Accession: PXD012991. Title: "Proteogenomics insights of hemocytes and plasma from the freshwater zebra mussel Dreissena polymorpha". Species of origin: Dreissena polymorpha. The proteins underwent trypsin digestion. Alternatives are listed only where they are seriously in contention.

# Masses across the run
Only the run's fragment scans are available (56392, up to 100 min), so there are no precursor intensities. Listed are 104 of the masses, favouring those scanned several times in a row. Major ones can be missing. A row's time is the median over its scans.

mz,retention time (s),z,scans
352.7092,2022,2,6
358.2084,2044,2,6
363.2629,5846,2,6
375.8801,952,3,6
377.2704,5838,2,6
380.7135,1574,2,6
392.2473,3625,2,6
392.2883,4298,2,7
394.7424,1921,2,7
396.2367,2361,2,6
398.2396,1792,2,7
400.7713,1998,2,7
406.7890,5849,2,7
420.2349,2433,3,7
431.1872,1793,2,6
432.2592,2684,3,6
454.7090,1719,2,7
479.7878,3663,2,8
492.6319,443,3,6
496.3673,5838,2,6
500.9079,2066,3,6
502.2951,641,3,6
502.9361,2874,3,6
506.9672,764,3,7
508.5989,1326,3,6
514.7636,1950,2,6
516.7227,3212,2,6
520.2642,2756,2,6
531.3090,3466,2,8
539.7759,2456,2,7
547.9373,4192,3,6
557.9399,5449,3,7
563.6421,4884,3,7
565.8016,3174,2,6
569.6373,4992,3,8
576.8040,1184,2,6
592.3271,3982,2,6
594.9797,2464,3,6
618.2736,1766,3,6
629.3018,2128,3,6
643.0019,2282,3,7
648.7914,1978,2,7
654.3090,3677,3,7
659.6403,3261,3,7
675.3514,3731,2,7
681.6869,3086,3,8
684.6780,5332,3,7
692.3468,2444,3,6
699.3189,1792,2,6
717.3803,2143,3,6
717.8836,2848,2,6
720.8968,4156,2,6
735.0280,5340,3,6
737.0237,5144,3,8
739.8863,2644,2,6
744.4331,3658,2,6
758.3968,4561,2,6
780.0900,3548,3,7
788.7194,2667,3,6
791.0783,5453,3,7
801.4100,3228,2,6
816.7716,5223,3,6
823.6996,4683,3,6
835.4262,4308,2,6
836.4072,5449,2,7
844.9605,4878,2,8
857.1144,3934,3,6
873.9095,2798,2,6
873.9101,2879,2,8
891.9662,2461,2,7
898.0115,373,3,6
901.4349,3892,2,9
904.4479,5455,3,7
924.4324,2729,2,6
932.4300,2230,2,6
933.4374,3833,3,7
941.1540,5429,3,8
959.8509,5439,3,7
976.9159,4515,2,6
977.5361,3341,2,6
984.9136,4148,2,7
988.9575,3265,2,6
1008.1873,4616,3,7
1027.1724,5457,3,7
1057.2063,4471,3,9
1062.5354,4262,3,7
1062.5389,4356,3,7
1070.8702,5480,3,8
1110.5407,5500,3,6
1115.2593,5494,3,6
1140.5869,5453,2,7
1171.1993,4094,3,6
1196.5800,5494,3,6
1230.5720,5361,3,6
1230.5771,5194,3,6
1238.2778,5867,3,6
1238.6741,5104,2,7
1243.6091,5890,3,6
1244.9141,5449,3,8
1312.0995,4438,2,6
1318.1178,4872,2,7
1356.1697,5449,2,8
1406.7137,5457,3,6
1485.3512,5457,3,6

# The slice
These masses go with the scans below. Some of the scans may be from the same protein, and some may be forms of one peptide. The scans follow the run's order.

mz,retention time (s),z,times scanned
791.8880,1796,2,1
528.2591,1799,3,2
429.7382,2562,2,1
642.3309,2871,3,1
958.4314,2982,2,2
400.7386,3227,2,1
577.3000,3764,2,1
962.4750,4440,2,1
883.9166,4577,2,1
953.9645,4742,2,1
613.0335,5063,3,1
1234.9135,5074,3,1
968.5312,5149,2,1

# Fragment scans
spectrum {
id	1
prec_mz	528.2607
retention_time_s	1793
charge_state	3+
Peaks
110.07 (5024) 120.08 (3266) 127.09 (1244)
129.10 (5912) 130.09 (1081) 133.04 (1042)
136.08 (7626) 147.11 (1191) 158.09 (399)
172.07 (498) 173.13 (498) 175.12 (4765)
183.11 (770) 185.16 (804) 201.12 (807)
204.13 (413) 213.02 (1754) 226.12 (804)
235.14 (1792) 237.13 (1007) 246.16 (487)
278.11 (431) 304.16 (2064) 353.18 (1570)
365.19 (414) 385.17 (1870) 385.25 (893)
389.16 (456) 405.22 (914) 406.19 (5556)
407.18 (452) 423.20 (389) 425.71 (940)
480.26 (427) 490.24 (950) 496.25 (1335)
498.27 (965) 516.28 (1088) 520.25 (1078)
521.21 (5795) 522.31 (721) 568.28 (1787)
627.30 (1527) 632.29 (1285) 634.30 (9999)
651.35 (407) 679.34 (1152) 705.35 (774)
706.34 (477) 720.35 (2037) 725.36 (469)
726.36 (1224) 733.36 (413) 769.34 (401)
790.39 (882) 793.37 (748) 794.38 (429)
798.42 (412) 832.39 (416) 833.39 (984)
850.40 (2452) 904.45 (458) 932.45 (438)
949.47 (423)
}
Peptide call: KGQTTYNGVIDC(+57.02)AR, firm
From: EF-hand domain-containing protein (DPMN_031890, A0A9D4RIF1)
Interpreted peaks: 133.04 (immonium C(cam)) | 136.08 (immonium Y) | 158.09 (y1-NH3) | 172.07 (internal NG) | 175.12 (y1) | 246.16 (y2) | 278.11 (internal YN) | 389.16 (y3-NH3) | 406.19 (y3) | 425.71 (b8 2+) | 498.27 (b5-H2O) | 516.28 (b5) | 521.21 (y4) | 634.30 (y5) | 679.34 (b6) | 733.36 (y6) | 790.39 (y7) | 832.39 (b8-H2O) | 850.40 (b8) | 932.45 (b9-NH3) | 949.47 (b9)

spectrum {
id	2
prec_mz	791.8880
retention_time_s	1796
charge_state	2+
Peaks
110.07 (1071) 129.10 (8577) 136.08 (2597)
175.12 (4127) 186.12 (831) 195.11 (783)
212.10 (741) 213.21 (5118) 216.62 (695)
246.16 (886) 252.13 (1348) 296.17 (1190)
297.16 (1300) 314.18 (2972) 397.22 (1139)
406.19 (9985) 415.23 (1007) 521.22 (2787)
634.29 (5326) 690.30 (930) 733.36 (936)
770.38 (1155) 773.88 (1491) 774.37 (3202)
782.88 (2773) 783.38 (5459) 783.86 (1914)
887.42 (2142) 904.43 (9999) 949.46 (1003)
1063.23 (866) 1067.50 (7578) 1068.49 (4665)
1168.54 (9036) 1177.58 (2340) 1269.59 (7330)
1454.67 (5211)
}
Same neutral mass as scan 1, in a different charge state and at about the same time. Recurring here: scan 1's b9, y1, y2, y3, y4, y5 and y6.
Peptide call: KGQTTYNGVIDC(+57.02)AR, firm
From: EF-hand domain-containing protein (DPMN_031890, A0A9D4RIF1)
Interpreted peaks: 136.08 (immonium Y) | 175.12 (y1) | 186.12 (b2) | 246.16 (y2) | 296.17 (b3-H2O) | 297.16 (b3-NH3) | 314.18 (b3) | 397.22 (b4-H2O) | 406.19 (y3) | 415.23 (b4) | 521.22 (y4) | 634.29 (y5) | 733.36 (y6) | 782.88 (prec-H2O 2+) | 783.38 (prec-NH3 2+) | 887.42 (y8-NH3) | 904.43 (y8) | 949.46 (b9) | 1067.50 (y9) | 1168.54 (y10) | 1177.58 (b11) | 1269.59 (y11) | 1454.67 (y13)

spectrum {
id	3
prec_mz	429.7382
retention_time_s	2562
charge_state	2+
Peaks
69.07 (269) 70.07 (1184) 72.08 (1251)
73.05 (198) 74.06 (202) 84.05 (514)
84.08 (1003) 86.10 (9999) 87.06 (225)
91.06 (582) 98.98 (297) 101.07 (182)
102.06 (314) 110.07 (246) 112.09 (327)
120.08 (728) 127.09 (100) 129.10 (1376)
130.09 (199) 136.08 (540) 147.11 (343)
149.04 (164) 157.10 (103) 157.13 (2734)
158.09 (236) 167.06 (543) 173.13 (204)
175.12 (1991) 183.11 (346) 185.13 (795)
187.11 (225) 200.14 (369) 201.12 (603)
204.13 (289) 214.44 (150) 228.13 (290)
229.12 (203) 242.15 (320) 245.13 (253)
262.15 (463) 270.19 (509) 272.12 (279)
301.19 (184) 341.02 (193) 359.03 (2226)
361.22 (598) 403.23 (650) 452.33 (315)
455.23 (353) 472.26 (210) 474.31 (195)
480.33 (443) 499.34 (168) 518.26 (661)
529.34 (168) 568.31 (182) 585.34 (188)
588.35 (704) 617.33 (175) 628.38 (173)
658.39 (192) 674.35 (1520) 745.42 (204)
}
Peptide call: ALGVDIDR, firm
From: Glucose-methanol-choline oxidoreductase N-terminal domain-containing protein (DPMN_082833, A0A9D4BAI2)
Interpreted peaks: 72.08 (immonium V) | 86.10 (immonium L/I) | 112.09 (immonium R-NH3) | 129.10 (internal GV-CO) | 157.10 (internal GV) | 157.13 (a2) | 158.09 (y1-NH3) | 175.12 (y1) | 185.13 (b2) | 201.12 (internal DI-CO) | 229.12 (internal DI) | 242.15 (b3) | 272.12 (internal GVD) | 403.23 (y3) | 518.26 (y4) | 617.33 (y5) | 674.35 (y6)

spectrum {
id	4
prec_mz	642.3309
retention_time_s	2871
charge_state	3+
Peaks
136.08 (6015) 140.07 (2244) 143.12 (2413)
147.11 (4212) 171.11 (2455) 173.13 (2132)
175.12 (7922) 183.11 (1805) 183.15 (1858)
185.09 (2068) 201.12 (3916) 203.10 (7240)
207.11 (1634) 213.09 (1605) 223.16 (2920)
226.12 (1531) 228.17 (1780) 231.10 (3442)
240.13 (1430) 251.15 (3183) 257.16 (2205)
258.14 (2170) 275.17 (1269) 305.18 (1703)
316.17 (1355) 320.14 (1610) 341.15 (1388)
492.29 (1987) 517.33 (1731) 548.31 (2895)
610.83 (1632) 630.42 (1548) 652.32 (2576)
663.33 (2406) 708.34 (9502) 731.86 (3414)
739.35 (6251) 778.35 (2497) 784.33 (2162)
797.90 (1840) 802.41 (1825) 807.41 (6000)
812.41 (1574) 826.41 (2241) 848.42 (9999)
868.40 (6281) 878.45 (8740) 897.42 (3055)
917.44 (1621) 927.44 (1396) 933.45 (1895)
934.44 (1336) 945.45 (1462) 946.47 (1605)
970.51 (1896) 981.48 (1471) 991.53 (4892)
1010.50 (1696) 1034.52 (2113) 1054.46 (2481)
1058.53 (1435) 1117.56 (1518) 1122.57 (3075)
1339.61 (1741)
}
Peptide call: no reliable match

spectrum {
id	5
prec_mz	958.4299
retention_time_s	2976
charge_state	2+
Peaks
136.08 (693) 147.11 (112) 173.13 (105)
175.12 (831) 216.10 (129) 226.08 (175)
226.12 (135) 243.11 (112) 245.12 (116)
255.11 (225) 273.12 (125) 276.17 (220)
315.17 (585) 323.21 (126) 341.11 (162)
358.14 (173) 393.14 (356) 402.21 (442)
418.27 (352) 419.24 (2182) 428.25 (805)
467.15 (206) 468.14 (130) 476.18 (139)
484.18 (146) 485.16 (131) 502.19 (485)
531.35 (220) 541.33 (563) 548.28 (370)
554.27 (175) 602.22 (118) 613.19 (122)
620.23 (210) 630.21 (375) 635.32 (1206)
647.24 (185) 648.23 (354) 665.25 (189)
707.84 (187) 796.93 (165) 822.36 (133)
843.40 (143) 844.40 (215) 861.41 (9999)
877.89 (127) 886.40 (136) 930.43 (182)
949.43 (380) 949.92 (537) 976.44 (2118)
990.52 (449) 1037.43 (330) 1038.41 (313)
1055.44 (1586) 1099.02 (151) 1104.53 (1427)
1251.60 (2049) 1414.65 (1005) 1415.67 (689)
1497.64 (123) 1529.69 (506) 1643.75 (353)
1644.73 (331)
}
Peptide call: GSQNDYFKDPESEPFR, firm
From: RRM domain-containing protein (DPMN_075647, A0A9D3YKS8)
Interpreted peaks: 136.08 (immonium Y) | 175.12 (y1) | 216.10 (internal SQ) | 243.11 (internal QN) | 245.12 (a3) | 255.11 (b3-H2O) | 273.12 (b3) | 276.17 (internal FK) | 358.14 (internal QND) | 393.14 (internal NDY) | 402.21 (y3-NH3) | 419.24 (y3) | 484.18 (b5-H2O) | 485.16 (b5-NH3) | 502.19 (b5) | 548.28 (y4) | 635.32 (y5) | 647.24 (b6-H2O) | 648.23 (b6-NH3) | 665.25 (b6) | 707.84 (y11 2+) | 822.36 (y13 2+) | 843.40 (y7-H2O) | 861.41 (y7) | 877.89 (y14-NH3 2+) | 886.40 (y14 2+) | 949.43 (prec-H2O 2+) | 949.92 (prec-NH3 2+) | 976.44 (y8) | 1037.43 (b9-H2O) | 1038.41 (b9-NH3) | 1055.44 (b9) | 1104.53 (y9) | 1251.60 (y10) | 1414.65 (y11) | 1529.69 (y12)

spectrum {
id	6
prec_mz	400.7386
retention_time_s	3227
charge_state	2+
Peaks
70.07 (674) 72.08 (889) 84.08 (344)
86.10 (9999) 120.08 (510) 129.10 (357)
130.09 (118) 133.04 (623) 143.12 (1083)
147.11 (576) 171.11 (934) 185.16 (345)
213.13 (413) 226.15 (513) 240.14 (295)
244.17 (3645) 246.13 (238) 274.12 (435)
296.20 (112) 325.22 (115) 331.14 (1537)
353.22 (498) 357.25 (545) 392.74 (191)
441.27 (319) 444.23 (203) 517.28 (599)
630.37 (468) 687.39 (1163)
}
Peptide call: LGLC(+57.02)LPK, firm
From: EF-hand domain-containing protein (DPMN_031890, A0A9D4RIF1)
Interpreted peaks: 70.07 (immonium P) | 84.08 (immonium K-NH3) | 86.10 (immonium L/I) | 129.10 (y1-H2O) | 130.09 (y1-NH3) | 133.04 (immonium C(cam)) | 143.12 (a2) | 147.11 (y1) | 171.11 (b2) | 226.15 (y2-H2O) | 244.17 (y2) | 246.13 (internal LC(+57.02)-CO) | 274.12 (internal LC(+57.02)) | 331.14 (internal GLC(+57.02)) | 357.25 (y3) | 444.23 (b4) | 517.28 (y4) | 630.37 (y5) | 687.39 (y6)

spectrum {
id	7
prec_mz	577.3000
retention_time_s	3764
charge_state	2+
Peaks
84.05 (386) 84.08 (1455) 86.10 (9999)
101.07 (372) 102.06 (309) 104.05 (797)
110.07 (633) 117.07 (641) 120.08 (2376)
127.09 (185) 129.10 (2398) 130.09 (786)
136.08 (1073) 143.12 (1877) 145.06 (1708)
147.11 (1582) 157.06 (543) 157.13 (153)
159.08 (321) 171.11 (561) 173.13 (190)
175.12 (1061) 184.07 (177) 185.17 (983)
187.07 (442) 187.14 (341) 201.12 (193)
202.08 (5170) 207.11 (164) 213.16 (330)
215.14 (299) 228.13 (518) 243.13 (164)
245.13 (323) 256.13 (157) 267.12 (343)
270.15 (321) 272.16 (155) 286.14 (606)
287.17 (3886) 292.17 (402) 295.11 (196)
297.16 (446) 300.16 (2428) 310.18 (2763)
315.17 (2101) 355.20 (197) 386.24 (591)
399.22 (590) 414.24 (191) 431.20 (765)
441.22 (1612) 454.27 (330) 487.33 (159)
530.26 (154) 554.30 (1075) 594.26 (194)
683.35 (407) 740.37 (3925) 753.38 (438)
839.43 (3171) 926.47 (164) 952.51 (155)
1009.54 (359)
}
Peptide call: SGGLVGELMYK, firm
From: EF-hand domain-containing protein (DPMN_031890, A0A9D4RIF1)
Interpreted peaks: 84.05 (immonium E-H2O) | 84.08 (immonium K-NH3) | 86.10 (immonium L/I) | 102.06 (immonium E) | 104.05 (immonium M) | 117.07 (a2) | 129.10 (y1-H2O) | 130.09 (y1-NH3) | 136.08 (immonium Y) | 143.12 (internal GL-CO) | 145.06 (b2) | 147.11 (y1) | 159.08 (internal GE-CO) | 171.11 (internal GL) | 184.07 (b3-H2O) | 185.17 (internal LV-CO) | 187.07 (internal GE) | 202.08 (b3) | 213.16 (internal LV) | 215.14 (internal EL-CO) | 228.13 (internal GGL) | 243.13 (internal EL) | 245.13 (internal LM) | 267.12 (internal MY-CO) | 286.14 (internal VGE) | 287.17 (a4) | 292.17 (y2-H2O) | 295.11 (internal MY) | 297.16 (b4-H2O) | 300.16 (internal GEL) | 310.18 (y2) | 315.17 (b4) | 386.24 (a5) | 399.22 (internal LVGE) | 414.24 (b5) | 431.20 (internal GELM) | 441.22 (y3) | 554.30 (y4) | 683.35 (y5) | 740.37 (y6) | 839.43 (y7) | 952.51 (y8) | 1009.54 (y9)

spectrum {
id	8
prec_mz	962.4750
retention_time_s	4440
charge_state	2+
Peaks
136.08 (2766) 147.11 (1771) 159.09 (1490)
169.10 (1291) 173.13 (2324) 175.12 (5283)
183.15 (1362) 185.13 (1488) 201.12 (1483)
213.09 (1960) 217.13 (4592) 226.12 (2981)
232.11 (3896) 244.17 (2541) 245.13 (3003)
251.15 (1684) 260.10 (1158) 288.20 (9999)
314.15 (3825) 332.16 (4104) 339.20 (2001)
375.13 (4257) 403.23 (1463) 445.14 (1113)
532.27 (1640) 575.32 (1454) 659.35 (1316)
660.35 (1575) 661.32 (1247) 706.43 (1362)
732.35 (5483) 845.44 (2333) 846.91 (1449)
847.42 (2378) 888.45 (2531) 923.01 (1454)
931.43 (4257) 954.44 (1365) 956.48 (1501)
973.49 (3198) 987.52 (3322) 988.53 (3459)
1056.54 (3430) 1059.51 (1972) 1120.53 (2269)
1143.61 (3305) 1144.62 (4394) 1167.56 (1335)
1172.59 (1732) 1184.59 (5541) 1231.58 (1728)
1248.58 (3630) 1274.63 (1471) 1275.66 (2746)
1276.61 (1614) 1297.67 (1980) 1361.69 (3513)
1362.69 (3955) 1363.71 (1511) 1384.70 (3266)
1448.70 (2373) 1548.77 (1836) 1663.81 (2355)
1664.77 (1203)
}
Peptide call: ETPFSIQM(+15.99)QIAEEDLR as its M+1 isotope, good
From: EF-hand domain-containing protein (DPMN_031890, A0A9D4RIF1)
Interpreted peaks: 175.12 (y1) | 213.09 (b2-H2O) | 288.20 (y2) | 314.15 (internal PFS-H2O) | 332.16 (internal PFS) | 403.23 (y3) | 532.27 (y4) | 661.32 (y5) | 732.35 (y6) | 845.44 (y7) | 846.91 (y14 2+) | 847.42 (y14 2+ 13C) | 888.45 (y15-H2O 2+) | 956.48 (y8-NH3) | 973.49 (y8) | 1056.54 (y9-CH4SO) | 1120.53 (y9) | 1184.59 (y10-CH4SO) | 1231.58 (y10-NH3) | 1248.58 (y10) | 1297.67 (y11-CH4SO) | 1361.69 (y11) | 1362.69 (y11 13C) | 1384.70 (y12-CH4SO) | 1448.70 (y12)

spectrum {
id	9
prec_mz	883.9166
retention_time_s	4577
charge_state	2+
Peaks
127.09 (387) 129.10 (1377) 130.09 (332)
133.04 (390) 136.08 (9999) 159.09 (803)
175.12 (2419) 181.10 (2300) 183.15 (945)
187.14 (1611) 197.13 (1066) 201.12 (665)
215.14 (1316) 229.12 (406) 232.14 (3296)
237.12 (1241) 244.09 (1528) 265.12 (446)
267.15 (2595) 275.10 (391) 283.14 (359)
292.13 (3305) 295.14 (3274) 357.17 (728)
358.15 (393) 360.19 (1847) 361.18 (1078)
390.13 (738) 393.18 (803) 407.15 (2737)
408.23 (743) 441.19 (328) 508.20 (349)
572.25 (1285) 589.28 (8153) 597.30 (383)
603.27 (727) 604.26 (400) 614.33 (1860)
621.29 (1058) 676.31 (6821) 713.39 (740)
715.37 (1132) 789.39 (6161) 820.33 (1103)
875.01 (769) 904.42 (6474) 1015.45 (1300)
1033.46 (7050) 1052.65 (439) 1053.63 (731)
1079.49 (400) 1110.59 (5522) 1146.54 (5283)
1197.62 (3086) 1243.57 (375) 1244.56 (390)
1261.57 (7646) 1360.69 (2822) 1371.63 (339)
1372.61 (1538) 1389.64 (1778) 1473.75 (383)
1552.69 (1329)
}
Peptide call: LTYQDLEDLSPMEGR, firm
From: EF-hand domain-containing protein (DPMN_031890, A0A9D4RIF1)
Interpreted peaks: 136.08 (immonium Y) | 175.12 (y1) | 187.14 (a2) | 197.13 (b2-H2O) | 201.12 (internal LS) | 215.14 (b2) | 229.12 (internal DL) | 232.14 (y2) | 237.12 (internal TY-CO) | 244.09 (internal QD) | 265.12 (internal TY) | 292.13 (internal YQ) | 357.17 (internal QDL) | 360.19 (b3-H2O) | 361.18 (y3) | 393.18 (internal TYQ) | 407.15 (internal YQD) | 508.20 (internal TYQD) | 572.25 (y5-NH3) | 589.28 (y5) | 603.27 (b5-H2O) | 604.26 (b5-NH3) | 621.29 (b5) | 676.31 (y6) | 789.39 (y7) | 904.42 (y8) | 1015.45 (y9-H2O) | 1033.46 (y9) | 1146.54 (y10) | 1243.57 (y11-H2O) | 1261.57 (y11) | 1371.63 (y12-H2O) | 1372.61 (y12-NH3) | 1389.64 (y12) | 1552.69 (y13)

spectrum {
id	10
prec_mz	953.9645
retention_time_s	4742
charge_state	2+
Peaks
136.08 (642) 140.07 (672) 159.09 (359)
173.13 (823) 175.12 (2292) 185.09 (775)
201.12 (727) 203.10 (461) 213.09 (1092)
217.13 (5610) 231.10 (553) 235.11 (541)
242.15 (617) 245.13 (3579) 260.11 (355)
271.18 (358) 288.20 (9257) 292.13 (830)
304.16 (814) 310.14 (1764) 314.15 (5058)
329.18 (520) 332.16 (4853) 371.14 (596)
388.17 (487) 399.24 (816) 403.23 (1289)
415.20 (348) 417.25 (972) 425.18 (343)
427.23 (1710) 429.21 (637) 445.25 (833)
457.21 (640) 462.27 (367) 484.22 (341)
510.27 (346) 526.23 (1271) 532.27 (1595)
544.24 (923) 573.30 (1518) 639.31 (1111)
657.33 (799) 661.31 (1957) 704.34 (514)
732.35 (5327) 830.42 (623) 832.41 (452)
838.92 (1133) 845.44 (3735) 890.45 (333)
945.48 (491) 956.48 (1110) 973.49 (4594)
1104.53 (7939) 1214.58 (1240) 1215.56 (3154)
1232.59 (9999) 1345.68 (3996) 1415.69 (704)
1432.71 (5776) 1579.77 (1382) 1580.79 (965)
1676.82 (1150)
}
Peptide call: ETPFSIQMQIAEEDLR, firm
From: EF-hand domain-containing protein (DPMN_031890, A0A9D4RIF1)
Interpreted peaks: 173.13 (internal SI-CO) | 175.12 (y1) | 201.12 (internal SI) | 203.10 (a2) | 213.09 (b2-H2O) | 217.13 (internal PF-CO) | 231.10 (b2) | 235.11 (internal FS) | 242.15 (internal IQ) | 245.13 (internal PF) | 260.11 (internal QM) | 271.18 (y2-NH3) | 288.20 (y2) | 310.14 (b3-H2O) | 314.15 (internal PFS-H2O) | 329.18 (internal SIQ) | 332.16 (internal PFS) | 388.17 (internal QMQ) | 403.23 (y3) | 445.25 (internal PFSI) | 457.21 (b4-H2O) | 532.27 (y4) | 544.24 (b5-H2O) | 573.30 (internal PFSIQ) | 657.33 (b6-H2O) | 661.31 (y5) | 704.34 (internal PFSIQM) | 732.35 (y6) | 838.92 (y14 2+) | 845.44 (y7) | 956.48 (y8-NH3) | 973.49 (y8) | 1104.53 (y9) | 1214.58 (y10-H2O) | 1215.56 (y10-NH3) | 1232.59 (y10) | 1345.68 (y11) | 1415.69 (y12-NH3) | 1432.71 (y12) | 1579.77 (y13) | 1676.82 (y14)

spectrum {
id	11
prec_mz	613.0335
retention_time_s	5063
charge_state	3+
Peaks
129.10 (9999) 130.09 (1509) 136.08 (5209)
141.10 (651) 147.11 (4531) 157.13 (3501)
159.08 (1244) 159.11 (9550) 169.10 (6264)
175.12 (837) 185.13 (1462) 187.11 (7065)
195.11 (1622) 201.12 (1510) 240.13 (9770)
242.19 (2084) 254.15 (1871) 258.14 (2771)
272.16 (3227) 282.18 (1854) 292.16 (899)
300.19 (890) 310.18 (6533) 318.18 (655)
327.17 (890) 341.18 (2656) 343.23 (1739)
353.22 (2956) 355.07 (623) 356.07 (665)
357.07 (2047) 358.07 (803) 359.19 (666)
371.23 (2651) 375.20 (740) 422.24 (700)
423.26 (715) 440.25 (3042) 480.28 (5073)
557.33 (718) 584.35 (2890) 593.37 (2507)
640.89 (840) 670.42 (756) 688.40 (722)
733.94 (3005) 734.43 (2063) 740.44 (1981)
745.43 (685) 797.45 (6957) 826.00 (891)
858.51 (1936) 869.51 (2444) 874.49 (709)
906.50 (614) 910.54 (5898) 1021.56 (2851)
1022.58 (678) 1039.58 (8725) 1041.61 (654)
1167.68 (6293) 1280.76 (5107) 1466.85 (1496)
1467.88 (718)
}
Peptide call: VSAISVIKELGFLGLYK, firm
From: EF-hand domain-containing protein (DPMN_031890, A0A9D4RIF1)
Interpreted peaks: 129.10 (y1-H2O) | 130.09 (y1-NH3) | 136.08 (immonium Y) | 147.11 (y1) | 157.13 (internal AI-CO) | 159.08 (internal SA) | 159.11 (a2) | 169.10 (b2-H2O) | 185.13 (internal AI) | 187.11 (b2) | 201.12 (internal IS) | 240.13 (b3-H2O) | 242.19 (internal IK) | 254.15 (internal SAI-H2O) | 258.14 (b3) | 272.16 (internal SAI) | 282.18 (internal ISV-H2O) | 292.16 (y2-H2O) | 300.19 (internal ISV) | 310.18 (y2) | 318.18 (internal LGF) | 343.23 (a4) | 353.22 (b4-H2O) | 359.19 (internal SAIS) | 371.23 (b4) | 375.20 (internal GFLG) | 423.26 (y3) | 440.25 (b5-H2O) | 480.28 (y4) | 557.33 (b6) | 584.35 (y10 2+) | 593.37 (y5) | 640.89 (y11 2+) | 670.42 (b7) | 733.94 (y13 2+) | 740.44 (y6) | 797.45 (y7) | 826.00 (y15 2+) | 869.51 (y16 2+) | 910.54 (y8) | 1021.56 (y9-H2O) | 1039.58 (y9) | 1167.68 (y10) | 1280.76 (y11) | 1466.85 (y13)

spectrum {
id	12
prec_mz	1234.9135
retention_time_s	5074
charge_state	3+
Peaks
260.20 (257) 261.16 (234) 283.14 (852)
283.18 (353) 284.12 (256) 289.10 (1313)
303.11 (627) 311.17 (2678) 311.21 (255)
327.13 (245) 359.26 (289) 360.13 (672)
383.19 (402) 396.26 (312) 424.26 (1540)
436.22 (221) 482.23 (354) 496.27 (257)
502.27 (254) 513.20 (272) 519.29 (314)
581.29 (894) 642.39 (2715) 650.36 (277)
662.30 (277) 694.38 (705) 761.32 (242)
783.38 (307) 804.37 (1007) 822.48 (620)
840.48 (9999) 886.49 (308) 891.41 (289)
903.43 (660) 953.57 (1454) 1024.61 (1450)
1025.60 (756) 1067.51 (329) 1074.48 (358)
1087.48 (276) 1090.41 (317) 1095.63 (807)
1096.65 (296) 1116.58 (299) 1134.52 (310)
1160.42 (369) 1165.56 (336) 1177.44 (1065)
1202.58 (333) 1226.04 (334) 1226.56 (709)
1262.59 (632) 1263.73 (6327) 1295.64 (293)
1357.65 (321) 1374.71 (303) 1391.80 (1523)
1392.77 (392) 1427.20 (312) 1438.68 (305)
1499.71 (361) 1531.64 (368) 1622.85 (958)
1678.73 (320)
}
Peptide call: YYADENGYNSPGSLFC(+57.02)AAVC(+57.02)AGAPAAAIPTPADVIK as its M+1 isotope, good
From: EF-hand domain-containing protein (DPMN_031890, A0A9D4RIF1)
Interpreted peaks: 260.20 (y2) | 261.16 (internal LF) | 284.12 (internal PAD) | 289.10 (internal C(+57.02)AG) | 311.17 (internal APAA) | 327.13 (b2) | 359.26 (y3) | 360.13 (internal C(+57.02)AGA) | 383.19 (internal PADV) | 424.26 (internal PAAAI) | 482.23 (internal PTPAD) | 496.27 (internal PADVI) | 502.27 (internal PGSLF) | 513.20 (b4) | 642.39 (y6) | 662.30 (internal PGSLFC(+57.02)) | 822.48 (y8-H2O) | 840.48 (y8) | 953.57 (y9) | 1024.61 (y10) | 1090.41 (b9) | 1095.63 (y11) | 1160.42 (b10-NH3) | 1177.44 (b10) | 1263.73 (y13) | 1391.80 (y15) | 1531.64 (b14) | 1622.85 (y17) | 1678.73 (b15)

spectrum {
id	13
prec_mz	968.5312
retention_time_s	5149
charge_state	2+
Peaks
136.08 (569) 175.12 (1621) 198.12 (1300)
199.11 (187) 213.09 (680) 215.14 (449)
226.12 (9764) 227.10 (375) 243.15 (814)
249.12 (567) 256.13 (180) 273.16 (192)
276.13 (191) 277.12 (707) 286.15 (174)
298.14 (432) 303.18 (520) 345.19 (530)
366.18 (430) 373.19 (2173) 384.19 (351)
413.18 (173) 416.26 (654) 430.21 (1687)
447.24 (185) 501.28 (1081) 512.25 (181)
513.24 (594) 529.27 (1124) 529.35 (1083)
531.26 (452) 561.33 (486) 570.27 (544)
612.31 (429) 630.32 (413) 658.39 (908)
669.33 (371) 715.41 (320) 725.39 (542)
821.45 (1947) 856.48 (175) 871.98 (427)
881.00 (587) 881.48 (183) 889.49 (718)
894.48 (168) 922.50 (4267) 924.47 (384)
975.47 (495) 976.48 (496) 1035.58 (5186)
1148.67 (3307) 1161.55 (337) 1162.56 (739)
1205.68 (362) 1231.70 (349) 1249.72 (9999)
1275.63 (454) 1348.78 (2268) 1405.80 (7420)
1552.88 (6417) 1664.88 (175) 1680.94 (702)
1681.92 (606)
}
Peptide call: SAPQFGVTLLTYELLQR, firm
From: EF-hand domain-containing protein (DPMN_031890, A0A9D4RIF1)
Interpreted peaks: 136.08 (immonium Y) | 175.12 (y1) | 198.12 (internal PQ-CO) | 215.14 (internal TL) | 226.12 (internal PQ) | 256.13 (b3) | 276.13 (internal QF) | 286.15 (y2-NH3) | 303.18 (y2) | 366.18 (b4-H2O) | 373.19 (internal PQF) | 384.19 (b4) | 416.26 (y3) | 430.21 (internal PQFG) | 513.24 (b5-H2O) | 531.26 (b5) | 570.27 (b6-H2O) | 630.32 (internal PQFGVT) | 658.39 (y5) | 669.33 (b7-H2O) | 821.45 (y6) | 889.49 (y15 2+) | 922.50 (y7) | 1035.58 (y8) | 1148.67 (y9) | 1231.70 (y10-H2O) | 1249.72 (y10) | 1348.78 (y11) | 1405.80 (y12) | 1552.88 (y13) | 1680.94 (y14)

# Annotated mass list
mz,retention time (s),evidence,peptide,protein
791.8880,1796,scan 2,KGQTTYNGVIDC(+57.02)AR,EF-hand domain-containing protein (A0A9D4RIF1)
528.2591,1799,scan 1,KGQTTYNGVIDC(+57.02)AR,EF-hand domain-containing protein (A0A9D4RIF1)
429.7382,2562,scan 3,ALGVDIDR,Glucose-methanol-choline oxidoreductase N-terminal domain-containing protein (A0A9D4BAI2)
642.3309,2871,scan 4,not assigned,-
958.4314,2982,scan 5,GSQNDYFKDPESEPFR,RRM domain-containing protein (A0A9D3YKS8)
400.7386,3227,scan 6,LGLC(+57.02)LPK,EF-hand domain-containing protein (A0A9D4RIF1)
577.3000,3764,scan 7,SGGLVGELMYK,EF-hand domain-containing protein (A0A9D4RIF1)
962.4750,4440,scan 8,ETPFSIQM(+15.99)QIAEEDLR as its M+1 isotope,EF-hand domain-containing protein (A0A9D4RIF1)
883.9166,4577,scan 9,LTYQDLEDLSPMEGR,EF-hand domain-containing protein (A0A9D4RIF1)
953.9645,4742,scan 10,ETPFSIQMQIAEEDLR,EF-hand domain-containing protein (A0A9D4RIF1)
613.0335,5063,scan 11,VSAISVIKELGFLGLYK,EF-hand domain-containing protein (A0A9D4RIF1)
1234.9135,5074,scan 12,YYADENGYNSPGSLFC(+57.02)AAVC(+57.02)AGAPAAAIPTPADVIK as its M+1 isotope,EF-hand domain-containing protein (A0A9D4RIF1)
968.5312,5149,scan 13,SAPQFGVTLLTYELLQR,EF-hand domain-containing protein (A0A9D4RIF1)

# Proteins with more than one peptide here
- Scans 1, 2, 6, 7, 8, 9, 10, 11, 12 and 13: 8 peptides of EF-hand domain-containing protein (DPMN_031890, A0A9D4RIF1). These scans cover residues 317-347, 396-406, 503-519, 545-580, 589-602, 624-640 and 689-695 of its 705 residues.